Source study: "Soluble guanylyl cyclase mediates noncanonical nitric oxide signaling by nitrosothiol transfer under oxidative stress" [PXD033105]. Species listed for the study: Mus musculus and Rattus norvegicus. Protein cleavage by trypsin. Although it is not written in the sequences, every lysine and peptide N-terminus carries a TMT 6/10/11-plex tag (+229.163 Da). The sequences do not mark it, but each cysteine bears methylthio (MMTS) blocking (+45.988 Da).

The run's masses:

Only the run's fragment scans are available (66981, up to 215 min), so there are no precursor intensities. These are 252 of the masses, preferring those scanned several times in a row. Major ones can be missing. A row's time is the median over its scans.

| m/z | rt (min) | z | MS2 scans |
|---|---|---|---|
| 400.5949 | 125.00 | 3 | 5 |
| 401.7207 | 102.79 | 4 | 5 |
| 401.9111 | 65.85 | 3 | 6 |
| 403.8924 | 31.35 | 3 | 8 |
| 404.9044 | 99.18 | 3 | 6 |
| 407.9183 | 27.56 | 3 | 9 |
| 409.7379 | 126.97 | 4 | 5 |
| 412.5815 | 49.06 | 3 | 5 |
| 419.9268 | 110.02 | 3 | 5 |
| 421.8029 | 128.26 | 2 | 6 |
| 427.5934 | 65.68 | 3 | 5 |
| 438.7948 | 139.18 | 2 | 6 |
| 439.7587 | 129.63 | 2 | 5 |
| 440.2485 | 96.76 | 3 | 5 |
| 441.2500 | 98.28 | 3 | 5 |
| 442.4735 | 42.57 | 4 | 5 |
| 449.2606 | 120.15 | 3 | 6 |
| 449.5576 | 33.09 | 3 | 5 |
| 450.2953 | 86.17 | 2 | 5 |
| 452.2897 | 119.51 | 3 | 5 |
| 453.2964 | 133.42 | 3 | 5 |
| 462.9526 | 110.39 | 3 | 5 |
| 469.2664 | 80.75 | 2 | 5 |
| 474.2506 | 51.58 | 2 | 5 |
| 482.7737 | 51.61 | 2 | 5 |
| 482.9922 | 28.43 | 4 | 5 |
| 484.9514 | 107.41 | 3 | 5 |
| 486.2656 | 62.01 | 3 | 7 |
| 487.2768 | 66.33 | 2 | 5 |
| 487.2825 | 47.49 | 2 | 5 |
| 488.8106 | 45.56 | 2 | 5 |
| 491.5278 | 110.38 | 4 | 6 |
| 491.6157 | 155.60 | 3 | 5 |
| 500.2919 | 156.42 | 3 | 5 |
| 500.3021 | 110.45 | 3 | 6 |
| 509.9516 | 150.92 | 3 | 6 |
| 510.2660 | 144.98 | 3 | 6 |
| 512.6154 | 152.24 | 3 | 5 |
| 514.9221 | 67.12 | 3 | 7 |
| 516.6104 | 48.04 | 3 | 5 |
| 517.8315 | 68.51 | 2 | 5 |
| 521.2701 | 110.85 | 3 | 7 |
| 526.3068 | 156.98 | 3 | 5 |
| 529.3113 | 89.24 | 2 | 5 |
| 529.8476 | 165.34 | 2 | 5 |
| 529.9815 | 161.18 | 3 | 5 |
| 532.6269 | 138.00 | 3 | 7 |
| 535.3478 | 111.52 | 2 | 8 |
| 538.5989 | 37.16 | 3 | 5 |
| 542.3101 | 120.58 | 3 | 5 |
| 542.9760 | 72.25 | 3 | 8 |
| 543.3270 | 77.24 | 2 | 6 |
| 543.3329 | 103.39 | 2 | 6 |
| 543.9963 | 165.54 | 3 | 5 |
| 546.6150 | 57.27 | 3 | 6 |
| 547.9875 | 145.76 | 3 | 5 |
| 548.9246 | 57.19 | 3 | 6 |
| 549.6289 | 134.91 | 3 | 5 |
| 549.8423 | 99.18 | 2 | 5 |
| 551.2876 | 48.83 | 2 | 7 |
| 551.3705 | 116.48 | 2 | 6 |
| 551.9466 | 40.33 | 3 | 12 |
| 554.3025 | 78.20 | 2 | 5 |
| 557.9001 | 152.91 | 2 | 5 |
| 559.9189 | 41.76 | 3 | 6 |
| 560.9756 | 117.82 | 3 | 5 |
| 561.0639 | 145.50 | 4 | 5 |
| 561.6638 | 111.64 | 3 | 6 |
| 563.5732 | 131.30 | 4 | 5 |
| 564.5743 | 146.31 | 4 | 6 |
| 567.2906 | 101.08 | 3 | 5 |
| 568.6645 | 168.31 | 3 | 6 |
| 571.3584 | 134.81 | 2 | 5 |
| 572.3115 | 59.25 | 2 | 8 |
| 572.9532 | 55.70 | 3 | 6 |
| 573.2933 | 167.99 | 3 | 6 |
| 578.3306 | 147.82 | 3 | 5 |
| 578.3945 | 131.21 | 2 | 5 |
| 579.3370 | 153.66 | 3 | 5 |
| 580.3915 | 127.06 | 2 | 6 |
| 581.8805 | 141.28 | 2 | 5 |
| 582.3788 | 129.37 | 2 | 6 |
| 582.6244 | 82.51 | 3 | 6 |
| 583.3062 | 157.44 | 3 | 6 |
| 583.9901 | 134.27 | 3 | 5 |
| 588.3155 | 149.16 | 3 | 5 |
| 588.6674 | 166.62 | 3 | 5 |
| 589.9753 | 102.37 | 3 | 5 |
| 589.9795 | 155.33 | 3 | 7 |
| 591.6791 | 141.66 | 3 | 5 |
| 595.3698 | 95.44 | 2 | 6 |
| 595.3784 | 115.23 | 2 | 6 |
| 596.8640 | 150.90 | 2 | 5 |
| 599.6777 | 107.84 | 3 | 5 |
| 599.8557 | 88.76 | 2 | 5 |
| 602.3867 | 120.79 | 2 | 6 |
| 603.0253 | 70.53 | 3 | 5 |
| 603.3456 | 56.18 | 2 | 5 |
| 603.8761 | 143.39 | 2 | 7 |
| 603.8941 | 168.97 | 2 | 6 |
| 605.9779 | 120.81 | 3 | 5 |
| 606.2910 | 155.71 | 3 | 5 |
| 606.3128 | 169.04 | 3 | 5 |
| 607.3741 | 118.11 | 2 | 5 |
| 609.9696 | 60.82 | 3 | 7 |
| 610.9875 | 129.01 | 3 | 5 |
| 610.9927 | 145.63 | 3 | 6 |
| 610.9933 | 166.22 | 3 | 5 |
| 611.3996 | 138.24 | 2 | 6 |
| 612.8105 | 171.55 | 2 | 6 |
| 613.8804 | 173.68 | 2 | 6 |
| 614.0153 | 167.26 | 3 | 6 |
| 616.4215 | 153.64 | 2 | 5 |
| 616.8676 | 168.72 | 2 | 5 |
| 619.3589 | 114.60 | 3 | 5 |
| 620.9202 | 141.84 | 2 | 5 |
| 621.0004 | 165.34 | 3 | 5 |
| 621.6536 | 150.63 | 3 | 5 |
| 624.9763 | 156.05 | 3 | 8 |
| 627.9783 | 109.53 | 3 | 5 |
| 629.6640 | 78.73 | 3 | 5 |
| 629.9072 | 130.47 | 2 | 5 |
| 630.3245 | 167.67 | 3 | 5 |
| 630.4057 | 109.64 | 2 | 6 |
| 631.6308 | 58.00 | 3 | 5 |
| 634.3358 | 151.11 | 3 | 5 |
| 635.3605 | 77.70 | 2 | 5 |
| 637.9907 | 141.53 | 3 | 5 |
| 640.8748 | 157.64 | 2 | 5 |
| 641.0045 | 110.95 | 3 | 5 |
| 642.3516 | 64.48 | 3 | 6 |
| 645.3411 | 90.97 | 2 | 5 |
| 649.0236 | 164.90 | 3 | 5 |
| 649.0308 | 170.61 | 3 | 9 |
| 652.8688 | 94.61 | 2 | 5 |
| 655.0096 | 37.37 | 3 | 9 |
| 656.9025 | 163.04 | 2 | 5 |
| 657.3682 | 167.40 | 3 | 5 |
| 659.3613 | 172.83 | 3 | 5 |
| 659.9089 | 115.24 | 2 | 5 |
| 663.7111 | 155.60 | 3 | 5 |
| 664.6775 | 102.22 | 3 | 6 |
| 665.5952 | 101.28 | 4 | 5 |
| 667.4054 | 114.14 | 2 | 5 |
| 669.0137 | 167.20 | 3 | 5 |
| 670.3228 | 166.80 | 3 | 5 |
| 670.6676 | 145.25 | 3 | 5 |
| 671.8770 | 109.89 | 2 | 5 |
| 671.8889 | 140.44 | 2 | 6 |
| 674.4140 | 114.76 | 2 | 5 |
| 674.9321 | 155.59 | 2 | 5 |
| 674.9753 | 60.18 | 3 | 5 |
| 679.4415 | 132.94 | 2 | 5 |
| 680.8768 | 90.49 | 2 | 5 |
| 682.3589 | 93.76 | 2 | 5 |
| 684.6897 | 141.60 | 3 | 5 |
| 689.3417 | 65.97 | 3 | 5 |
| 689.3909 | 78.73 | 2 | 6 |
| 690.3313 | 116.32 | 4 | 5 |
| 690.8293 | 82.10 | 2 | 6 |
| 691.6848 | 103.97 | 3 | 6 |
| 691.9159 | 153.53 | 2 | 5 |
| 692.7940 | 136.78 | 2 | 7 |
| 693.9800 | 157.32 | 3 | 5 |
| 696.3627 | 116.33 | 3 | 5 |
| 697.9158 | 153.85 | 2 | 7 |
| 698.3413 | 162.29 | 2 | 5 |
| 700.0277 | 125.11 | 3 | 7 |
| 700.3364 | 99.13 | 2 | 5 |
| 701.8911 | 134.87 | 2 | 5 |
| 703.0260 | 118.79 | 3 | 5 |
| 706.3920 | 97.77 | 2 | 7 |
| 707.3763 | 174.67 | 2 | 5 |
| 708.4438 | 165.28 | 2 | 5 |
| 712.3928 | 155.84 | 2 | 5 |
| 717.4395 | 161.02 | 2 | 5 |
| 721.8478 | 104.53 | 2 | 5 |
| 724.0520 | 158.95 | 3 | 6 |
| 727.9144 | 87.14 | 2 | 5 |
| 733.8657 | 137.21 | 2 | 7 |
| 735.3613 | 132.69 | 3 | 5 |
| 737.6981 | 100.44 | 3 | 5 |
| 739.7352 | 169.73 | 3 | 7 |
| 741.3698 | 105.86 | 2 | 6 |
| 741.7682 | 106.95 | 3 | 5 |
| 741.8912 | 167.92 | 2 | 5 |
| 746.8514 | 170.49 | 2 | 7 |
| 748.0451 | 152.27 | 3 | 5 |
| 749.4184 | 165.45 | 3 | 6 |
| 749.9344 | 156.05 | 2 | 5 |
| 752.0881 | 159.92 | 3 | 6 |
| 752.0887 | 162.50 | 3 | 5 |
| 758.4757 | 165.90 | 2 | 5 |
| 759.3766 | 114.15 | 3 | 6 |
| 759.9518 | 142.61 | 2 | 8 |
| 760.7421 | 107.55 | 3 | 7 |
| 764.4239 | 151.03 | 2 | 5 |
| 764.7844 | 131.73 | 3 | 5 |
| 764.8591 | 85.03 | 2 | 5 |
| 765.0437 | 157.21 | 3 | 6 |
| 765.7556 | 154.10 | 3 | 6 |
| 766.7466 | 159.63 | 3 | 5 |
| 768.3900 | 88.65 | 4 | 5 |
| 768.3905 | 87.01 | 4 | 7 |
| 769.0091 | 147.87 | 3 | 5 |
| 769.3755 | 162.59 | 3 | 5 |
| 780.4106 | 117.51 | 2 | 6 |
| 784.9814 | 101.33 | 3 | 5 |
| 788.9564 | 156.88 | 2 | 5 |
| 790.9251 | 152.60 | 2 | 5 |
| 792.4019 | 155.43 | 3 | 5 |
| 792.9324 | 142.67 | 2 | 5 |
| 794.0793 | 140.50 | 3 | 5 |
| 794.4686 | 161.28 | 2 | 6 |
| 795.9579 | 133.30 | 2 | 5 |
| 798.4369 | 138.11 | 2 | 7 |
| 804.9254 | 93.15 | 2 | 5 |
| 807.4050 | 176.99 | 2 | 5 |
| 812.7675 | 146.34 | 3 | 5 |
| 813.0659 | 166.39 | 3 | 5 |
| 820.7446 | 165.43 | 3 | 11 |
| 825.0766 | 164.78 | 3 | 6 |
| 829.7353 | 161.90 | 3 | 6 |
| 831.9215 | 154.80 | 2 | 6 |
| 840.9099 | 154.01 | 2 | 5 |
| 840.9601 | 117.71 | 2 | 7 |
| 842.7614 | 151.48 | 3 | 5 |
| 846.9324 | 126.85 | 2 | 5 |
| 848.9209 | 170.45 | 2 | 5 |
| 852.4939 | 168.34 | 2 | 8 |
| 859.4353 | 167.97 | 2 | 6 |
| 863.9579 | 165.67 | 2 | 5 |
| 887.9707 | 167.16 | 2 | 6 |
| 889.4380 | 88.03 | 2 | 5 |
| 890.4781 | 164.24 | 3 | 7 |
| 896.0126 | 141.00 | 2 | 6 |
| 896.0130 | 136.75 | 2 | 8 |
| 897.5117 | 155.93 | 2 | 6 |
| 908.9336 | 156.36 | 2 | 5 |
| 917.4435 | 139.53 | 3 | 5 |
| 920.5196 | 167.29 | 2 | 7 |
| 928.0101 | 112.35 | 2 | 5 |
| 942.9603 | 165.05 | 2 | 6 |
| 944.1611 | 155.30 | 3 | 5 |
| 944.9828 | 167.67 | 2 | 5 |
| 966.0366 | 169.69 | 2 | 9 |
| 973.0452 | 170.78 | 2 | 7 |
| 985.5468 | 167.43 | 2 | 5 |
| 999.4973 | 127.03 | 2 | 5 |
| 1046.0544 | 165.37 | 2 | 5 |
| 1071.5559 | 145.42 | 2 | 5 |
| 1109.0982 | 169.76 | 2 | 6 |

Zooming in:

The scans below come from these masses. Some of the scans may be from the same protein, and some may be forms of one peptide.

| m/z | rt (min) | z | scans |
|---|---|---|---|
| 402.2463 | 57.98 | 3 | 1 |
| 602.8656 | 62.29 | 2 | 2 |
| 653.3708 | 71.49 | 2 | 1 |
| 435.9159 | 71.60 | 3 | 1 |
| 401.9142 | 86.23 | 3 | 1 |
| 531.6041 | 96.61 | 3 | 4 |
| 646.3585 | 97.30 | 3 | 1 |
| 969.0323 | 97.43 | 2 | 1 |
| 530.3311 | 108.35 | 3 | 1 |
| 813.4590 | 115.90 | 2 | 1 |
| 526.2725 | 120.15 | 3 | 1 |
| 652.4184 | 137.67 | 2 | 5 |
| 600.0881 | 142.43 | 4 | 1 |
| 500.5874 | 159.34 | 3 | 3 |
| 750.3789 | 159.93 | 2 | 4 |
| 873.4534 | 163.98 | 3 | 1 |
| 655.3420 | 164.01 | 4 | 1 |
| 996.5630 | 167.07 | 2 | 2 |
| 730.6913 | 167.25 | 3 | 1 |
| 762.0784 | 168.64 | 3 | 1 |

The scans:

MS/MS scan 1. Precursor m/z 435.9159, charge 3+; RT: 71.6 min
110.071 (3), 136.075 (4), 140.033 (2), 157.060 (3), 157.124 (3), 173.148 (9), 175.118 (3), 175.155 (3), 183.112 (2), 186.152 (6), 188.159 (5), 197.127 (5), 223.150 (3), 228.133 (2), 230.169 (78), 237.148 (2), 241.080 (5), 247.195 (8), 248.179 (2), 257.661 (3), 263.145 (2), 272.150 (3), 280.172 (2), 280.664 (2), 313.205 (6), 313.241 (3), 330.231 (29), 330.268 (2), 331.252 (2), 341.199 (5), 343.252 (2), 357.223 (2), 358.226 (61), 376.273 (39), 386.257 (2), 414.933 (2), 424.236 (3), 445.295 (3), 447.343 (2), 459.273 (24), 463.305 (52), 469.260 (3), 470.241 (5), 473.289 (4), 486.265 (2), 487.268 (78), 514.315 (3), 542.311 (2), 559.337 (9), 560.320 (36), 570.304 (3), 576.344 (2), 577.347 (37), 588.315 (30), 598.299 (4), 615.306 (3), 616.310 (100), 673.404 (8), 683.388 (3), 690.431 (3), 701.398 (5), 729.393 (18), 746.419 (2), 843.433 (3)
Matches:
1. QEELNSK - 99%
Protein: Myosin light chain 3 (Myl3, P16409, Rattus norvegicus)
Annotated peaks:
223.150,y2-H2O²⁺
228.133,LN internal
230.169,cleaved tag
280.172,y3-H2O²⁺
280.664,y3-NH3²⁺
330.231,a1
358.226,b1
376.273,y1
445.295,y2-H2O
459.273,a2
463.305,y2
469.260,b2-H2O
470.241,b2-NH3
487.268,b2
559.337,y3-H2O
560.320,y3-NH3
577.347,y3
588.315,a3
598.299,b3-H2O
616.310,b3
673.404,y4-NH3
690.431,y4
701.398,a4
729.393,b4
843.433,b5

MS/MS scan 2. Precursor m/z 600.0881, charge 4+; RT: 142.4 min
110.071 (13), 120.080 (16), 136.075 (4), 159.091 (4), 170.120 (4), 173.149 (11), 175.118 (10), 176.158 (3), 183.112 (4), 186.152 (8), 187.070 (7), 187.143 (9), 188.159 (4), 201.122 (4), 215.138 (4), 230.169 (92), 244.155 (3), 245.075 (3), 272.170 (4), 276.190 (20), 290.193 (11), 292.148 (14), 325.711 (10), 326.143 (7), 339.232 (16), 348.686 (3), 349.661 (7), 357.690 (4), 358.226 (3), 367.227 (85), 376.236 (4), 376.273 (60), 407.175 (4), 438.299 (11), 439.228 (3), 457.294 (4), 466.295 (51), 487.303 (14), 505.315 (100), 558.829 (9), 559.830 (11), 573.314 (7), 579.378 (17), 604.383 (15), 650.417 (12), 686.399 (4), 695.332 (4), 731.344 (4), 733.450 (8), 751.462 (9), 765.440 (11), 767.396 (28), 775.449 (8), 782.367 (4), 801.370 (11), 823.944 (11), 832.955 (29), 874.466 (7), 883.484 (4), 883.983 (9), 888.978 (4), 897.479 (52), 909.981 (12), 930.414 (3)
Matches:
1. HVLATLGERLTEDEVEK - 99%
Protein: Myosin light chain 3 (Myl3, P16409, Rattus norvegicus)
Annotated peaks:
110.071,Imm-H
187.070,GE internal
187.143,TL-CO internal
215.138,TL internal
230.169,cleaved tag
244.155,y2-H2O²⁺
245.075,ED internal
290.193,b3²⁺
325.711,b4²⁺
339.232,a1
367.227,b1
376.236,b5²⁺
376.273,y1
438.299,a2
466.295,b2
487.303,y2-H2O
505.315,y2
579.378,b3
604.383,y3
650.417,b4
733.450,b5-H2O
751.462,b5
767.396,y11²⁺
775.449,b12²⁺
823.944,y12²⁺
832.955,b13²⁺
874.466,y13²⁺
897.479,b14²⁺
909.981,y14²⁺

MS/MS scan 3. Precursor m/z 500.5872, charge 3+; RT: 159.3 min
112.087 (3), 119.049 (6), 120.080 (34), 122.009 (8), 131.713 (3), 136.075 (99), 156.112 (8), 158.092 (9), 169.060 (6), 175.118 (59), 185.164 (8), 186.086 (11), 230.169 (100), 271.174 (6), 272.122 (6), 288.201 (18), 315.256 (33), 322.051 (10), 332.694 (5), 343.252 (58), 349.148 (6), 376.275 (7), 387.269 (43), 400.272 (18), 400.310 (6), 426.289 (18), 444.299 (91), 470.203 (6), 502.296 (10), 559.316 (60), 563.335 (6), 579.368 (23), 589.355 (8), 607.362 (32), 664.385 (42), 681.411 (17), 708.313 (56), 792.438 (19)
Matches:
1. ITYGQCGDVLR - 99%
Protein: Myosin light chain 3 (Myl3, P16409, Rattus norvegicus) (or a close relative)
Annotated peaks:
112.087,Imm-R-NH3
136.075,Imm-Y
158.092,y1-NH3
175.118,y1
186.086,GQ internal
230.169,cleaved tag
271.174,y2-NH3
272.122,GDV internal
288.201,y2
315.256,a1
322.051,CGD internal
343.252,b1
349.148,YGQ internal
387.269,y3
426.289,b2-H2O
444.299,b2
502.296,y4
559.316,y5
579.368,a3
589.355,b3-H2O
607.362,b3
664.385,b4
708.313,y6
792.438,b5

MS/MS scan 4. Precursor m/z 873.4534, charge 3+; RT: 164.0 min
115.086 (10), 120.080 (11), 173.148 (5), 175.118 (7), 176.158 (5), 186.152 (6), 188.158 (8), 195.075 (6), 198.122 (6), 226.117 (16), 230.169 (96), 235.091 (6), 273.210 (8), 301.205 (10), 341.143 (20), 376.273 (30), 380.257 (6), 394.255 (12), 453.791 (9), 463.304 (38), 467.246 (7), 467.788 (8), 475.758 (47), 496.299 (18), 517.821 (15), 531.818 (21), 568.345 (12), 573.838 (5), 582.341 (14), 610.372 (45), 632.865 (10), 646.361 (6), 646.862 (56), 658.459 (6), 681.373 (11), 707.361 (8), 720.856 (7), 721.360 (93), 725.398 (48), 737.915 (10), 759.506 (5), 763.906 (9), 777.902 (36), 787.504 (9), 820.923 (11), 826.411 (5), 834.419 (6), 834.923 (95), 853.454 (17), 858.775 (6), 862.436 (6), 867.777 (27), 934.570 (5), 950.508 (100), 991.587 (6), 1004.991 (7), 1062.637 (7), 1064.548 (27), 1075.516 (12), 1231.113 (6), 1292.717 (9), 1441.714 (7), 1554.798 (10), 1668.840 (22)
Matches:
1. AKEFGATECINPQDFSK - 99%
Protein: Alcohol dehydrogenase class-3 (Adh5, P12711, Rattus norvegicus)
Annotated peaks:
120.080,Imm-F
198.122,PQ-CO internal
226.117,PQ internal
230.169,cleaved tag
273.210,a1
301.205,b1
341.143,PQD internal
376.273,y1
394.255,b3²⁺
463.304,y2
467.246,y6-NH3²⁺
467.788,b4²⁺
475.758,y6²⁺
496.299,b5²⁺
531.818,b6²⁺
582.341,b7²⁺
610.372,y3
646.862,b8²⁺
658.459,b2
721.360,b9²⁺
725.398,y4
759.506,a3
777.902,b10²⁺
787.504,b3
826.411,b11-NH3²⁺
834.923,b11²⁺
853.454,y5
867.777,precursor-NH3³⁺
934.570,b4
950.508,y6
991.587,b5
1004.991,b14²⁺
1062.637,b6
1064.548,y7
1292.717,b8
1441.714,b9
1554.798,b10
1668.840,b11

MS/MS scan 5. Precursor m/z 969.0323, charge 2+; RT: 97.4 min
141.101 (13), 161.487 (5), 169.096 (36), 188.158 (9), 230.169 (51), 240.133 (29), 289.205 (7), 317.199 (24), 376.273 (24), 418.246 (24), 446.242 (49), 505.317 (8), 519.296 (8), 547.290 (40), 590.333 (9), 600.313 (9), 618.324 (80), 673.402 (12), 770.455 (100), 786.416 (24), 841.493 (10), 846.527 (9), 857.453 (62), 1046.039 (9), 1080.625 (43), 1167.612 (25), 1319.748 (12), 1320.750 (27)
Matches:
1. SETAPAAPAAAPPAEK - 99%
Protein: a variant or close relative of Histone H1.4 (H1-4, P15865, Rattus norvegicus)
Annotated peaks:
141.101,AP-CO internal
169.096,AP internal
230.169,cleaved tag
240.133,APA internal
289.205,a1
317.199,b1
376.273,y1
418.246,a2
446.242,b2
505.317,y2
519.296,a3
547.290,b3
590.333,a4
600.313,b4-H2O
618.324,b4
673.402,y4
770.455,y5
786.416,b6
841.493,y6
857.453,b7
1080.625,y9
1167.612,b11
1319.748,y12

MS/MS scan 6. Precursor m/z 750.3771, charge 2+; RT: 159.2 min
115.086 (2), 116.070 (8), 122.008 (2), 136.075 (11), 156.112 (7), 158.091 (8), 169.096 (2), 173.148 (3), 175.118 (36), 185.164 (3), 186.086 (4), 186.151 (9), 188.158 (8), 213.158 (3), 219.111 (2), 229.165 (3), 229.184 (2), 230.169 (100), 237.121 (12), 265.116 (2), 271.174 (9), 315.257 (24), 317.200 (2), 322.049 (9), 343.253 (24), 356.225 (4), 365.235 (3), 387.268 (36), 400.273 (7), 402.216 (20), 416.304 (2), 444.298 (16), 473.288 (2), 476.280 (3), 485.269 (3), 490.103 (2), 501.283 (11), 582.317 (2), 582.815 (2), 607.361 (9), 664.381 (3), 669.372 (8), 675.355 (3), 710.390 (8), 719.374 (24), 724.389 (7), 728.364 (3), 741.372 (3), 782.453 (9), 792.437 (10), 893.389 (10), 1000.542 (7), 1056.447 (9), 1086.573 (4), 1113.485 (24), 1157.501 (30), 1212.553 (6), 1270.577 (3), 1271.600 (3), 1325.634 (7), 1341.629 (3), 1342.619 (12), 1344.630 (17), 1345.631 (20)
Same neutral mass as scan 3, at another charge and at about the same time. Recurring here: scan 3's b1, b2, b3, b4, b5, y1 and y3.
Matches:
1. ITYGQCGDVLR - 99%
Protein: Myosin light chain 3 (Myl3, P16409, Rattus norvegicus) (or a close relative)
Annotated peaks:
136.075,Imm-Y
158.091,y1-NH3
175.118,y1
185.164,VL-CO internal
186.086,GQ internal
213.158,VL internal
230.169,cleaved tag
237.121,TY-CO internal
265.116,TY internal
271.174,y2-NH3
315.257,a1
322.049,CGD internal
343.253,b1
387.268,y3
416.304,a2
444.298,b2
485.269,y4-NH3
607.361,b3
664.381,b4
741.372,precursor-H2O²⁺
792.437,b5
893.389,y8
1056.447,y9
1113.485,b8
1157.501,y10
1212.553,b9
1325.634,b10
Likely also present: GDVPALPPCK (2+), giving b2 402.216, b3 501.283, b5 669.372, y4 719.374, b6 782.453, y7 1000.542

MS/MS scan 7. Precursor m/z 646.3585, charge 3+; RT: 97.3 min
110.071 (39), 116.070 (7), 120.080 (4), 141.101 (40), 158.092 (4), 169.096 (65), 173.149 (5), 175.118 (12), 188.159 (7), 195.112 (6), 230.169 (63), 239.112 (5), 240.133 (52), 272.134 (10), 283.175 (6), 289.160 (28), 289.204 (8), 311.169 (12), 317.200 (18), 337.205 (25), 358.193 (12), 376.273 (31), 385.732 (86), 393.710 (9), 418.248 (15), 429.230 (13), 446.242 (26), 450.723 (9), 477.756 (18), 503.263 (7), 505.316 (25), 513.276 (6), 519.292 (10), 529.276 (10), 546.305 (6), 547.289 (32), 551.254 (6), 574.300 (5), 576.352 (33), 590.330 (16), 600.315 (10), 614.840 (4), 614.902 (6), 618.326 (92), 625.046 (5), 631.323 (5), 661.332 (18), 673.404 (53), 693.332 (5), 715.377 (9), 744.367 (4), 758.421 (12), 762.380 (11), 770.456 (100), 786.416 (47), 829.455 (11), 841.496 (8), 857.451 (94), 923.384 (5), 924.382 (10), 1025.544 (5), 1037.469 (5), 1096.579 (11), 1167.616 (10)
The same neutral mass as scan 5, in a different charge state and at about the same time. Recurring here: scan 5's b6, b7, b11, y1, y2, y4, y5 and y6.
Matches:
1. SETAPAAPAAAPPAEK - 99%
Protein: a variant or close relative of Histone H1.4 (H1-4, P15865, Rattus norvegicus)
Annotated peaks:
141.101,AP-CO internal
169.096,AP internal
195.112,PP internal
230.169,cleaved tag
240.133,APA internal
289.204,a1
311.169,APAA internal
317.200,b1
337.205,y4²⁺
376.273,y1
385.732,y5²⁺
418.248,a2
446.242,b2
505.316,y2
519.292,a3
529.276,b3-H2O
547.289,b3
576.352,y3
590.330,a4
600.315,b4-H2O
618.326,b4
673.404,y4
715.377,b5
758.421,a6
770.456,y5
786.416,b6
829.455,a7
841.496,y6
857.451,b7
1025.544,b9
1096.579,b10
1167.616,b11

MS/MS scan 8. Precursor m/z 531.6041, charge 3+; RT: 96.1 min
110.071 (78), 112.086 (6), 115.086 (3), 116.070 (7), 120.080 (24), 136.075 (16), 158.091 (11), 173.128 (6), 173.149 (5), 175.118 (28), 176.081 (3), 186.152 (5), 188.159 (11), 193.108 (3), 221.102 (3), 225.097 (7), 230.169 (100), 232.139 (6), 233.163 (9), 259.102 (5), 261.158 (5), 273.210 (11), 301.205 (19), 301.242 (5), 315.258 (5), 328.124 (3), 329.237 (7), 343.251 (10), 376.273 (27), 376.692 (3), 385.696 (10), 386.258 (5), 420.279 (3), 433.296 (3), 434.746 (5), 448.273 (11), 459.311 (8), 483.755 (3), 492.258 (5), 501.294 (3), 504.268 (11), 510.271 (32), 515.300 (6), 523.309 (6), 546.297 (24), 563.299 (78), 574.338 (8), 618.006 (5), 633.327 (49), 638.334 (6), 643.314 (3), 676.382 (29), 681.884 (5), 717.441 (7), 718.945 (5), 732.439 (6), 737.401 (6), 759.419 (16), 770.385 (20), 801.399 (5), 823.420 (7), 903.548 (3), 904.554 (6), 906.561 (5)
Matches:
1. AFDLM[Oxidation]HSGNSIR - 99%
Protein: Alcohol dehydrogenase class-3 (Adh5, P12711, Rattus norvegicus)
Annotated peaks:
110.071,Imm-H
112.086,Imm-R-NH3
120.080,Imm-F
158.091,y1-NH3
175.118,y1
225.097,HS internal
230.169,cleaved tag
259.102,SGN internal
273.210,a1
301.205,b1
376.692,y7-H2O²⁺
385.696,y7²⁺
420.279,a2
448.273,b2
510.271,precursor-CH4SO³⁺
546.297,y5
563.299,b3
633.327,y6
676.382,b4
759.419,b5-CH4SO
770.385,y7
823.420,b5

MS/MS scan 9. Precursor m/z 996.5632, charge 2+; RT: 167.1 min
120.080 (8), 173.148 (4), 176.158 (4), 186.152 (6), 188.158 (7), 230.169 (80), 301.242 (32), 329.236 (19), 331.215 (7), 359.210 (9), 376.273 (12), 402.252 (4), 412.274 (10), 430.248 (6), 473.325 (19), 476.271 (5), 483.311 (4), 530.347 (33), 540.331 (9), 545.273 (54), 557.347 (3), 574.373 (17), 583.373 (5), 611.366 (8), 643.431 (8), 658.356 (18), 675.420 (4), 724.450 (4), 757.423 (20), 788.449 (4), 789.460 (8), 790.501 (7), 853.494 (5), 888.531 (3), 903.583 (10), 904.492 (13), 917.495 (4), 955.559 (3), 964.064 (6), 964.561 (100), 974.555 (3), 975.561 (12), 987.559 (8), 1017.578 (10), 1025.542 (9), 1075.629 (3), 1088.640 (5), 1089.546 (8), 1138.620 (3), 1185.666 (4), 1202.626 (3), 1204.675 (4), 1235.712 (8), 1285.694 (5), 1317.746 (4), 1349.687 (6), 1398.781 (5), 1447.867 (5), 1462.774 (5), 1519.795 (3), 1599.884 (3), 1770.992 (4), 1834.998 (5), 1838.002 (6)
Matches:
1. VM[Oxidation]AGALEGDIFIGPK - 75%
2. VM[Oxidation]AGALEGDLFIGPK - 25%
Mass alone cannot separate the I and L versions.
Protein: Alpha-centractin (Actr1a, P85515, Rattus norvegicus) (or a close relative)
Annotated peaks, taking the likeliest candidate:
120.080,Imm-F
230.169,cleaved tag
301.242,a1
329.236,b1
376.273,y1
412.274,b2-CH4SO
473.325,y2
476.271,b2
483.311,b3-CH4SO
530.347,y3
540.331,b4-CH4SO
611.366,b5-CH4SO
643.431,y4
724.450,b6-CH4SO
788.449,b6
790.501,y5
853.494,b7-CH4SO
903.583,y6
917.495,b7
964.561,precursor-CH4SO²⁺
987.559,precursor-H2O²⁺
1025.542,b9-CH4SO
1075.629,y8
1089.546,b9
1138.620,b10-CH4SO
1202.626,b10
1204.675,y9
1285.694,b11-CH4SO
1317.746,y10
1349.687,b11
1398.781,b12-CH4SO
1462.774,b12
1519.795,b13
1599.884,y14-CH4SO
Likely also present: EADLVFISVNTPTK (2+), giving b2 430.248, b3 545.273, y3 574.373, b4 658.356, y4 675.420, b5 757.423, y5 789.460, y6 888.531, b6 904.492, y7 975.561, b7 1017.578, y8 1088.640, y9 1235.712, y11 1447.867

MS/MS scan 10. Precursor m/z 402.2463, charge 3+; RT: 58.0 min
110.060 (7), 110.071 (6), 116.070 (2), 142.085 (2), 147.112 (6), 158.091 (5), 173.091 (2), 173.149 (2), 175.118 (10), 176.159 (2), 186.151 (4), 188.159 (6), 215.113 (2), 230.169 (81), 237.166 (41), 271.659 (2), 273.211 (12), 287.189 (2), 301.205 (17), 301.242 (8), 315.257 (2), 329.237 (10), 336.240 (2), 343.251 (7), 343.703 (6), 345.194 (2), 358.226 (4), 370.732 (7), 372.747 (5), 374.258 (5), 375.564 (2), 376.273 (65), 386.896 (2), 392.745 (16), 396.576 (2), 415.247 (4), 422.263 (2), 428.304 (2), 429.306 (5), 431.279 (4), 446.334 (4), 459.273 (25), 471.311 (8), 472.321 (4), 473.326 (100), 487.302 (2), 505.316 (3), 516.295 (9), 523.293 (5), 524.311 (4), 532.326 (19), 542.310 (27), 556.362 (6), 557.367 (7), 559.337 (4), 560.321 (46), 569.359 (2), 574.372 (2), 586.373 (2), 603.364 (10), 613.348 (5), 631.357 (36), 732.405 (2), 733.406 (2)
Matches:
1. ATGTATPK - 98%
Protein: Histone H1.4 (H1-4, P15865, Rattus norvegicus)
Annotated peaks:
173.091,TA internal
230.169,cleaved tag
237.166,y2²⁺
273.211,a1
301.205,b1
374.258,a2
376.273,y1
431.279,a3
459.273,b3
473.326,y2
532.326,a4
542.310,b4-H2O
556.362,y3-H2O
560.321,b4
574.372,y3
603.364,a5
613.348,b5-H2O
631.357,b5
732.405,b6

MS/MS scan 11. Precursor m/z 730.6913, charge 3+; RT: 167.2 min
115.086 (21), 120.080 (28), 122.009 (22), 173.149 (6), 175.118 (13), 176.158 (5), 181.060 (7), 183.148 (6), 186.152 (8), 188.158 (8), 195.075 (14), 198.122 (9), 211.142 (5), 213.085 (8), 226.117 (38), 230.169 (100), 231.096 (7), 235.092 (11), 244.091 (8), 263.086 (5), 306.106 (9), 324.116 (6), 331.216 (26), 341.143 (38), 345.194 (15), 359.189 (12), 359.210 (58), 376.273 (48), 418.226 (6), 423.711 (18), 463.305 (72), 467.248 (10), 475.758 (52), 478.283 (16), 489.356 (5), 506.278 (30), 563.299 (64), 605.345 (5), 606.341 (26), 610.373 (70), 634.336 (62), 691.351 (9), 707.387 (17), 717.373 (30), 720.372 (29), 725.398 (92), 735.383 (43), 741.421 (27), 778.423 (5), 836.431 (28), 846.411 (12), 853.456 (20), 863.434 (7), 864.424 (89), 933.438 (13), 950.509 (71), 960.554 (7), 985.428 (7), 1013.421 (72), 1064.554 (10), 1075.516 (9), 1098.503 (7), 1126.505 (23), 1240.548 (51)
Relative to scan 4, the neutral mass is about 428.29 Da lighter. Recurring here: scan 4's y1, y2, y3, y4, y5, y6, y6²⁺ and y7. Shifted by that mass: scan 4's b3 to 359.210 (b1 here), b4 to 506.278 (b2 here), b5 to 563.299 (b3 here), b6 to 634.336 (b4 here), b8 to 864.424 (b6 here).
Matches:
1. EFGATECINPQDFSK - 99%
Protein: Alcohol dehydrogenase class-3 (Adh5, P12711, Rattus norvegicus)
Annotated peaks:
120.080,Imm-F
198.122,PQ-CO internal
213.085,TE-H2O internal
226.117,PQ internal
230.169,cleaved tag
231.096,TE internal
235.092,CI-CO internal
244.091,QD internal
263.086,CI internal
331.216,a1
341.143,PQD internal
359.210,b1
376.273,y1
418.226,y5-H2O²⁺
463.305,y2
467.248,y6-NH3²⁺
475.758,y6²⁺
478.283,a2
506.278,b2
563.299,b3
606.341,a4
610.373,y3
634.336,b4
707.387,y4-H2O
717.373,b5-H2O
725.398,y4
735.383,b5
836.431,y5-NH3
846.411,b6-H2O
853.456,y5
864.424,b6
950.509,y6
985.428,a7
1013.421,b7
1064.554,y7
1098.503,a8
1126.505,b8
1240.548,b9

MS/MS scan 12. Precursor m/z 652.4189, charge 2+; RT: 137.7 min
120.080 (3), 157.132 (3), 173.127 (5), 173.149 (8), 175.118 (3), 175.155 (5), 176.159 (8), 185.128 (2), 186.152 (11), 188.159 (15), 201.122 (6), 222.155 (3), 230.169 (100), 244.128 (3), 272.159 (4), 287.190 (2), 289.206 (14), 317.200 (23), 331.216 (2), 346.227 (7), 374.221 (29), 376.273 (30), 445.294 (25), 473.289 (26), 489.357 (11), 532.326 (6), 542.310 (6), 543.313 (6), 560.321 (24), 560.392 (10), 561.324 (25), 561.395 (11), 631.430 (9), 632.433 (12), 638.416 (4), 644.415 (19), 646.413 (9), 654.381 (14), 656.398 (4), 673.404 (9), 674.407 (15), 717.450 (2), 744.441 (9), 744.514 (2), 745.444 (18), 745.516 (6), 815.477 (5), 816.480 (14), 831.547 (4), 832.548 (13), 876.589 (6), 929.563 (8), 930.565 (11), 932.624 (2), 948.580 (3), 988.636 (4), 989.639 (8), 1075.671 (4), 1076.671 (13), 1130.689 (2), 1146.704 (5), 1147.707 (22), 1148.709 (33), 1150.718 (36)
Matches:
1. SGVSLAALK - 99%
Protein: Histone H1.4 (H1-4, P15865, Rattus norvegicus) (or a close relative)
Annotated peaks:
230.169,cleaved tag
244.128,GVS internal
272.159,SLA internal
289.206,a1
317.200,b1
346.227,a2
374.221,b2
376.273,y1
445.294,a3
473.289,b3
489.357,y2
532.326,a4
542.310,b4-H2O
560.321,b4
560.392,y3
631.430,y4
673.404,b5
744.441,b6
744.514,y5
815.477,b7
831.547,y6

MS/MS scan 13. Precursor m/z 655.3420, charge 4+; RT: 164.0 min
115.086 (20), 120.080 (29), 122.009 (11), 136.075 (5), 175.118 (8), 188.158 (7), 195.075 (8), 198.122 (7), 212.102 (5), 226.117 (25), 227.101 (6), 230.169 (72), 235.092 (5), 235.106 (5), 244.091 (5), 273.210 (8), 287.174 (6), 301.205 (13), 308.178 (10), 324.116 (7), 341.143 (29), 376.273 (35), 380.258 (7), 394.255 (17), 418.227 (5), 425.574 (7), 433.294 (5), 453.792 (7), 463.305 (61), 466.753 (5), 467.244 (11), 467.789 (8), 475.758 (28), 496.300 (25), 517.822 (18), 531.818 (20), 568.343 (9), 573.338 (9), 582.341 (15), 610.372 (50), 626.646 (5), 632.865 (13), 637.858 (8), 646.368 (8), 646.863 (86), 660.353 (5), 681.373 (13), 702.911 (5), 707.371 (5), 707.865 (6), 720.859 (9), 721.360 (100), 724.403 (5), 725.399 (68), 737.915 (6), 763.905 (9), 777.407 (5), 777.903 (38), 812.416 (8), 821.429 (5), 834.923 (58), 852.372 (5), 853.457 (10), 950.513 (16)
Same neutral mass as scan 4, in a different charge state and at about the same time. Recurring here: that scan's b11²⁺, y1, y2, y3, y4, y5, y6 and y6²⁺.
Matches:
1. AKEFGATECINPQDFSK - 99%
Protein: Alcohol dehydrogenase class-3 (Adh5, P12711, Rattus norvegicus)
Annotated peaks:
120.080,Imm-F
198.122,PQ-CO internal
212.102,NP internal
226.117,PQ internal
230.169,cleaved tag
235.106,FS internal
244.091,QD internal
273.210,a1
301.205,b1
341.143,PQD internal
376.273,y1
394.255,b3²⁺
418.227,y5-H2O²⁺
463.305,y2
466.753,y6-H2O²⁺
467.244,y6-NH3²⁺
467.789,b4²⁺
475.758,y6²⁺
496.300,b5²⁺
531.818,b6²⁺
573.338,b7-H2O²⁺
582.341,b7²⁺
610.372,y3
637.858,b8-H2O²⁺
646.863,b8²⁺
721.360,b9²⁺
725.399,y4
777.903,b10²⁺
834.923,b11²⁺
853.457,y5
950.513,y6

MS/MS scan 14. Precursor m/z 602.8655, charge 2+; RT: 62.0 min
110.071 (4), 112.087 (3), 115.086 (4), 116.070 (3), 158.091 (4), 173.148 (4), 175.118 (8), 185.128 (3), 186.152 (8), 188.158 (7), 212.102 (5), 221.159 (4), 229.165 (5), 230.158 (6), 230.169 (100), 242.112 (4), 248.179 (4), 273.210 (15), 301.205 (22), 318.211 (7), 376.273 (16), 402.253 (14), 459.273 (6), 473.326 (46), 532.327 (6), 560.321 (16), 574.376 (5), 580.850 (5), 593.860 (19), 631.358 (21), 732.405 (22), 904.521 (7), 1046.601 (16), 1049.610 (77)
The same neutral mass as scan 10, in a different charge state, but 4 min later. Shared peaks include that scan's b1, b3, b4, b5, b6, y1, y2 and y3.
Matches:
1. ATGTATPK - 99%
Protein: Histone H1.4 (H1-4, P15865, Rattus norvegicus)
Annotated peaks:
230.169,cleaved tag
273.210,a1
301.205,b1
376.273,y1
402.253,b2
459.273,b3
473.326,y2
532.327,a4
560.321,b4
574.376,y3
593.860,precursor-H2O²⁺
631.358,b5
732.405,b6
904.521,y7

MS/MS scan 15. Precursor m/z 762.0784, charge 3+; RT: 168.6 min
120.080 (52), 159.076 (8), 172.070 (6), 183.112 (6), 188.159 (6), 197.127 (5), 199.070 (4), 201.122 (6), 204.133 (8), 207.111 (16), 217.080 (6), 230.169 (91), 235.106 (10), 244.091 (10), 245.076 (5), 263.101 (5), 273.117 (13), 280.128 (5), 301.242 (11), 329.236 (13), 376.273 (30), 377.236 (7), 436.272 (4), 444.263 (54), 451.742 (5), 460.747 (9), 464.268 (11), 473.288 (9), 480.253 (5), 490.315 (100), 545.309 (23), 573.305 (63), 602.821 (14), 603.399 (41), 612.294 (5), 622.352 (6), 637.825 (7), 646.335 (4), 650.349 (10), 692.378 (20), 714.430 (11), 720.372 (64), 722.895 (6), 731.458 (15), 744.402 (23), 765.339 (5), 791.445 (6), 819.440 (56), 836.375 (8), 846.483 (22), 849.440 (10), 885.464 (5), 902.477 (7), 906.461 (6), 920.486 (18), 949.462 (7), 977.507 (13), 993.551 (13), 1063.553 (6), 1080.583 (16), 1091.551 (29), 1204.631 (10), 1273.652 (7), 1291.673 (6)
Matches:
1. VDEFVTGNLSFDQINK - 99%
Protein: Alcohol dehydrogenase class-3 (Adh5, P12711, Rattus norvegicus)
Annotated peaks:
120.080,Imm-F
159.076,TG internal
172.070,GN internal
183.112,VT-H2O internal
201.122,VT internal
207.111,SF-CO internal
217.080,DE-CO internal
230.169,cleaved tag
235.106,SF internal
244.091,DQ internal
245.076,DE internal
263.101,FD internal
273.117,TGN internal
301.242,a1
329.236,b1
376.273,y1
444.263,b2
473.288,y2-NH3
490.315,y2
545.309,a3
573.305,b3
603.399,y3
692.378,a4
714.430,y4-NH3
720.372,b4
731.458,y4
791.445,a5
819.440,b5
846.483,y5
902.477,b6-H2O
920.486,b6
977.507,b7
993.551,y6
1063.553,y7-NH3
1080.583,y7
1091.551,b8
1204.631,b9
1273.652,b10-H2O
1291.673,b10

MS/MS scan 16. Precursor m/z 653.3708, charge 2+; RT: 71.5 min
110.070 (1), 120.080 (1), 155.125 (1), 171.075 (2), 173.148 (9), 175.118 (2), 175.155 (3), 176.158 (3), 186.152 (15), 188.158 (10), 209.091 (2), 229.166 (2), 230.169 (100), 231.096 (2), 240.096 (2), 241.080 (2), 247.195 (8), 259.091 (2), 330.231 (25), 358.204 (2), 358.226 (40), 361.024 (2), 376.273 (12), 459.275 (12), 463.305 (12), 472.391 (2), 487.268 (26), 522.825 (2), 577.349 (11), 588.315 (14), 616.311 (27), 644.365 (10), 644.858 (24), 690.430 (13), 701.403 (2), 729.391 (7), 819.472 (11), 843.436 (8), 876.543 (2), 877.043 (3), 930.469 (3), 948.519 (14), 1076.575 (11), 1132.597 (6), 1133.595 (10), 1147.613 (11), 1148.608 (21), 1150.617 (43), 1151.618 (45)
Same neutral mass as scan 1, in a different charge state and at about the same time. Recurring here: that scan's b2, b3, b4, b5, y1, y2, y3 and y4.
Matches:
1. QEELNSK - 99%
Protein: Myosin light chain 3 (Myl3, P16409, Rattus norvegicus)
Annotated peaks:
230.169,cleaved tag
231.096,EE-CO internal
241.080,EE-H2O internal
259.091,EE internal
330.231,a1
358.226,b1
376.273,y1
459.275,a2
463.305,y2
487.268,b2
577.349,y3
588.315,a3
616.311,b3
644.365,precursor-H2O²⁺
644.858,precursor-NH3²⁺
690.430,y4
701.403,a4
729.391,b4
819.472,y5
843.436,b5
930.469,b6
948.519,y6

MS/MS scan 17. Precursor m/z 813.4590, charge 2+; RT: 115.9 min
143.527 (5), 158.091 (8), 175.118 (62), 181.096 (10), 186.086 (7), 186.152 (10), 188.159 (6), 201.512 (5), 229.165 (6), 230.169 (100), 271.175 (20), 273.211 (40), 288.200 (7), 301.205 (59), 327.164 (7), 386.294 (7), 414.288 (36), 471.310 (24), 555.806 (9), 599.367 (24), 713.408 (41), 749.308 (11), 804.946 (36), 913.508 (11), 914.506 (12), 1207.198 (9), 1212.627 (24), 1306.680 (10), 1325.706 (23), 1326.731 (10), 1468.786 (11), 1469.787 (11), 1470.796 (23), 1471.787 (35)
Matches:
1. ALGQNPTQAEVLR - 99%
Protein: Myosin light chain 3 (Myl3, P16409, Rattus norvegicus)
Annotated peaks:
158.091,y1-NH3
175.118,y1
186.086,GQ internal
230.169,cleaved tag
271.175,y2-NH3
273.211,a1
288.200,y2
301.205,b1
327.164,PTQ internal
386.294,a2
414.288,b2
471.310,b3
599.367,b4
713.408,b5
804.946,precursor-NH3²⁺
913.508,y8
914.506,y8+i
1212.627,y11
1325.706,y12

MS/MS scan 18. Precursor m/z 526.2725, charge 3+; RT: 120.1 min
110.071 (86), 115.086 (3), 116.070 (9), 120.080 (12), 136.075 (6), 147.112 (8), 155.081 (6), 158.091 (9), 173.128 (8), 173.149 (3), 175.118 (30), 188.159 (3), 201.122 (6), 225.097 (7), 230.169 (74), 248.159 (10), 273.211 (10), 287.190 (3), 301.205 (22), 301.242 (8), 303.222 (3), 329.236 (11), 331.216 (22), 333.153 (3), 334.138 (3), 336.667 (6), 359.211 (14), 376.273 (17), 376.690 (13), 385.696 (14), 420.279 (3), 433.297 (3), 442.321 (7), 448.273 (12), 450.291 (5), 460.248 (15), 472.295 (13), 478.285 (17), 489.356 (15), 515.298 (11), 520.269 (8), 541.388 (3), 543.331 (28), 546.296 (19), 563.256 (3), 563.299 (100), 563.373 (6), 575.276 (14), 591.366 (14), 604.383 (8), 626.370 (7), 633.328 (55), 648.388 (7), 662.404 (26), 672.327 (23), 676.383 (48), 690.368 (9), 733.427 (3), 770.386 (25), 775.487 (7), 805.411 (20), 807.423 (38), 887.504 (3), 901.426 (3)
Compared with scan 8, the neutral mass is about 15.99 Da lighter. Shared peaks include scan 8's b2, b3, b4, y1, y5, y6, y7 and y7²⁺. Moved by the same mass: that scan's b5 to 807.423.
Matches:
1. AFDLMHSGNSIR - 99%
Protein: Alcohol dehydrogenase class-3 (Adh5, P12711, Rattus norvegicus)
Annotated peaks:
110.071,Imm-H
120.080,Imm-F
158.091,y1-NH3
173.128,SI-CO internal
175.118,y1
201.122,SI internal
225.097,HS internal
230.169,cleaved tag
273.211,a1
301.205,b1
376.690,y7-H2O²⁺
385.696,y7²⁺
420.279,a2
448.273,b2
520.269,precursor-H2O³⁺
546.296,y5
563.299,b3
633.328,y6
648.388,a4
676.383,b4
770.386,y7
807.423,b5
901.426,y8

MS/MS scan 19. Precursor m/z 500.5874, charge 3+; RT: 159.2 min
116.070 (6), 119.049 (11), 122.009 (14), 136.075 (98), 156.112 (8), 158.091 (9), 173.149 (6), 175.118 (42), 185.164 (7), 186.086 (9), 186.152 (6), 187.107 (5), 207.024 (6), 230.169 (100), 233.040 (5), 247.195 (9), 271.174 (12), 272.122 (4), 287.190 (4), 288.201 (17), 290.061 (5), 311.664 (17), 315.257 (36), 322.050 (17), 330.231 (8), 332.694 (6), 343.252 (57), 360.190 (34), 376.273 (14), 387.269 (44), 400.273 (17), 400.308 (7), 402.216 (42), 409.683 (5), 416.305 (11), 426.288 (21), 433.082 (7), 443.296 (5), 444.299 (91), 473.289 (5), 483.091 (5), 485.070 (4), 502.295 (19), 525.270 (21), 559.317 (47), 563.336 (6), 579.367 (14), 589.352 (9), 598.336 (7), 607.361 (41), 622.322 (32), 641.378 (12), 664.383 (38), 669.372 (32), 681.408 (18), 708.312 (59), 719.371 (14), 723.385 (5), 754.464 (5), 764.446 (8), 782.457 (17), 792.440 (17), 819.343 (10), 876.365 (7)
The same precursor as scan 3 and at about the same time. Shared peaks include scan 3's b4, b5, y1, y2, y3, y4, y5 and y6.
Matches:
1. ITYGQCGDVLR - 99%
Protein: Myosin light chain 3 (Myl3, P16409, Rattus norvegicus) (or a close relative)
Annotated peaks:
136.075,Imm-Y
158.091,y1-NH3
175.118,y1
186.086,GQ internal
207.024,CG internal
230.169,cleaved tag
271.174,y2-NH3
272.122,GDV internal
288.201,y2
315.257,a1
322.050,CGD internal
343.252,b1
387.269,y3
409.683,y7-H2O²⁺
416.305,a2
426.288,b2-H2O
444.299,b2
502.295,y4
559.317,y5
579.367,a3
589.352,b3-H2O
607.361,b3
664.383,b4
708.312,y6
764.446,a5
792.440,b5
819.343,y7-NH3
876.365,y8-NH3
Likely also present: GDVPALPPCK (3+), giving y1 376.273, b2 402.216, y2 525.270, b4 598.336, y3 622.322, b5 669.372, y4 719.371, b6 782.457

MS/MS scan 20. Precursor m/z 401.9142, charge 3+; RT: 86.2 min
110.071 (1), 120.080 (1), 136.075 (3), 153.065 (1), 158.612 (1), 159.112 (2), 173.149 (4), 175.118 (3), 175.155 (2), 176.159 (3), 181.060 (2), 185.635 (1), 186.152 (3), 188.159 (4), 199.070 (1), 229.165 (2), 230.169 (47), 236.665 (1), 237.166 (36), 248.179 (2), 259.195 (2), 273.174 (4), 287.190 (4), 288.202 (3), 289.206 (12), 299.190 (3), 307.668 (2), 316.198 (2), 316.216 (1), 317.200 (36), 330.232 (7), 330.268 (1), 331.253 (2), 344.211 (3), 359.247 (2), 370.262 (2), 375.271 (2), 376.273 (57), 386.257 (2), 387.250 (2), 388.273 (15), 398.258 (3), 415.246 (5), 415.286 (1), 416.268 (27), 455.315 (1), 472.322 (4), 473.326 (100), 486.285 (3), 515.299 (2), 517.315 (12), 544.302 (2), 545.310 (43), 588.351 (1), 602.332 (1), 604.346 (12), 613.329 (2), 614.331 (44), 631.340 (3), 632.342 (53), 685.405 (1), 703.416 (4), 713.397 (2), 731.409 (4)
Matches:
1. SVESVPK - 99%
Protein: Alcohol dehydrogenase class-3 (Adh5, P12711, Rattus norvegicus)
Annotated peaks:
230.169,cleaved tag
237.166,y2²⁺
289.206,a1
317.200,b1
359.247,y1-NH3
376.273,y1
388.273,a2
398.258,b2-H2O
416.268,b2
455.315,y2-H2O
473.326,y2
517.315,a3
545.310,b3
604.346,a4
614.331,b4-H2O
632.342,b4
703.416,a5
713.397,b5-H2O
731.409,b5

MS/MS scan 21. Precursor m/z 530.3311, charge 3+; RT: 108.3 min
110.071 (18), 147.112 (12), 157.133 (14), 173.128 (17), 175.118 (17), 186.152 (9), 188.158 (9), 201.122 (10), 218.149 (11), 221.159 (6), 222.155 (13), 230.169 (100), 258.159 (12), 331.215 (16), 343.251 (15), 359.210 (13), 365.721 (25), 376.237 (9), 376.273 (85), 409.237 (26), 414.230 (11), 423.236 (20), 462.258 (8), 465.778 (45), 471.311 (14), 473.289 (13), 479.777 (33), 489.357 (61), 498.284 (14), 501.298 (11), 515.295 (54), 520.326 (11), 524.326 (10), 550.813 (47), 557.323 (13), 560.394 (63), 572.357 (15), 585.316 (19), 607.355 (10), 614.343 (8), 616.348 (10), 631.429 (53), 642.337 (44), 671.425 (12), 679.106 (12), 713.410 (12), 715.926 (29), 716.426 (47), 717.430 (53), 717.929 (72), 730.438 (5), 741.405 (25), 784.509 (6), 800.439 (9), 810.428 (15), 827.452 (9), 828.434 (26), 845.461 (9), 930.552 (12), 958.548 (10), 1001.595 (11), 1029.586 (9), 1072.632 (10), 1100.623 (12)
Compared with scan 12, this peptide measures about 285.15 Da heavier. Recurring here: that scan's y1, y2, y3 and y4. Shifted by that mass: scan 12's b4 to 845.461 (b6 here), b5 to 958.548 (b7 here), b6 to 1029.586 (b8 here), b7 to 1100.623 (b9 here).
Matches:
1. ERSGVSLAALK - 99%
Protein: Histone H1.4 (H1-4, P15865, Rattus norvegicus) (or a close relative)
Annotated peaks:
173.128,SL-CO internal
201.122,SL internal
230.169,cleaved tag
258.159,b2²⁺
331.215,a1
359.210,b1
376.273,y1
414.230,b6-H2O²⁺
423.236,b6²⁺
479.777,b7²⁺
489.357,y2
498.284,b2-NH3
515.295,b8²⁺
524.326,precursor-H2O³⁺
550.813,b9²⁺
560.394,y3
585.316,b3-NH3
607.355,b10²⁺
631.429,y4
642.337,b4-NH3
741.405,b5-NH3
827.452,b6-H2O
828.434,b6-NH3
845.461,b6
930.552,a7
958.548,b7
1001.595,a8
1029.586,b8
1072.632,a9
1100.623,b9

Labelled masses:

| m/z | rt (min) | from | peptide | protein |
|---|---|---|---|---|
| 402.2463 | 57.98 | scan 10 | ATGTATPK | H1-4 |
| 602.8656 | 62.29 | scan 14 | ATGTATPK | H1-4 |
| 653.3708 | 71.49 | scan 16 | QEELNSK | Myl3 |
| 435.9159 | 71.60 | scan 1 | QEELNSK | Myl3 |
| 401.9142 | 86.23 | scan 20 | SVESVPK | Adh5 |
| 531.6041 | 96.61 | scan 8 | AFDLM[Oxidation]HSGNSIR | Adh5 |
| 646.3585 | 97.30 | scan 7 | SETAPAAPAAAPPAEK | a variant or close relative of H1-4 |
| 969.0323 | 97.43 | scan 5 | SETAPAAPAAAPPAEK | a variant or close relative of H1-4 |
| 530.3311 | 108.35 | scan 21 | ERSGVSLAALK | H1-4 (or a close relative) |
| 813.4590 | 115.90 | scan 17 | ALGQNPTQAEVLR | Myl3 |
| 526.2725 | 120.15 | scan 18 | AFDLMHSGNSIR | Adh5 |
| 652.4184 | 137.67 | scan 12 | SGVSLAALK | H1-4 (or a close relative) |
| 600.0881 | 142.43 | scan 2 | HVLATLGERLTEDEVEK | Myl3 |
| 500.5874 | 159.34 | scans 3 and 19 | ITYGQCGDVLR | Myl3 (or a close relative) |
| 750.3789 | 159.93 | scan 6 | ITYGQCGDVLR | Myl3 (or a close relative) |
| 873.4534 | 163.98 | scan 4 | AKEFGATECINPQDFSK | Adh5 |
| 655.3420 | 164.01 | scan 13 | AKEFGATECINPQDFSK | Adh5 |
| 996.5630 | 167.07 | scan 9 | VM[Oxidation]AGALEGDIFIGPK (I or L uncertain) | Actr1a (or a close relative) |
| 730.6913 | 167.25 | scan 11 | EFGATECINPQDFSK | Adh5 |
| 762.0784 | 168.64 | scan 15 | VDEFVTGNLSFDQINK | Adh5 |

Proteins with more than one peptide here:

- Scans 1, 2, 3, 6, 16, 17 and 19: 4 peptides of Myosin light chain 3 (Myl3, P16409, Rattus norvegicus). These scans cover residues 76-99, 106-112 and 160-176 of its 200 residues. 1 of the peptides could also come from a close relative.
- Scans 4, 8, 11, 13, 15, 18 and 20: 5 peptides of Alcohol dehydrogenase class-3 (Adh5, P12711, Rattus norvegicus). These scans cover residues 232-248, 324-330 and 342-369 of its 374 residues.
- Scans 5, 7, 10, 12, 14 and 21: 4 peptides of Histone H1.4 (H1-4, P15865, Rattus norvegicus) or of its close relatives.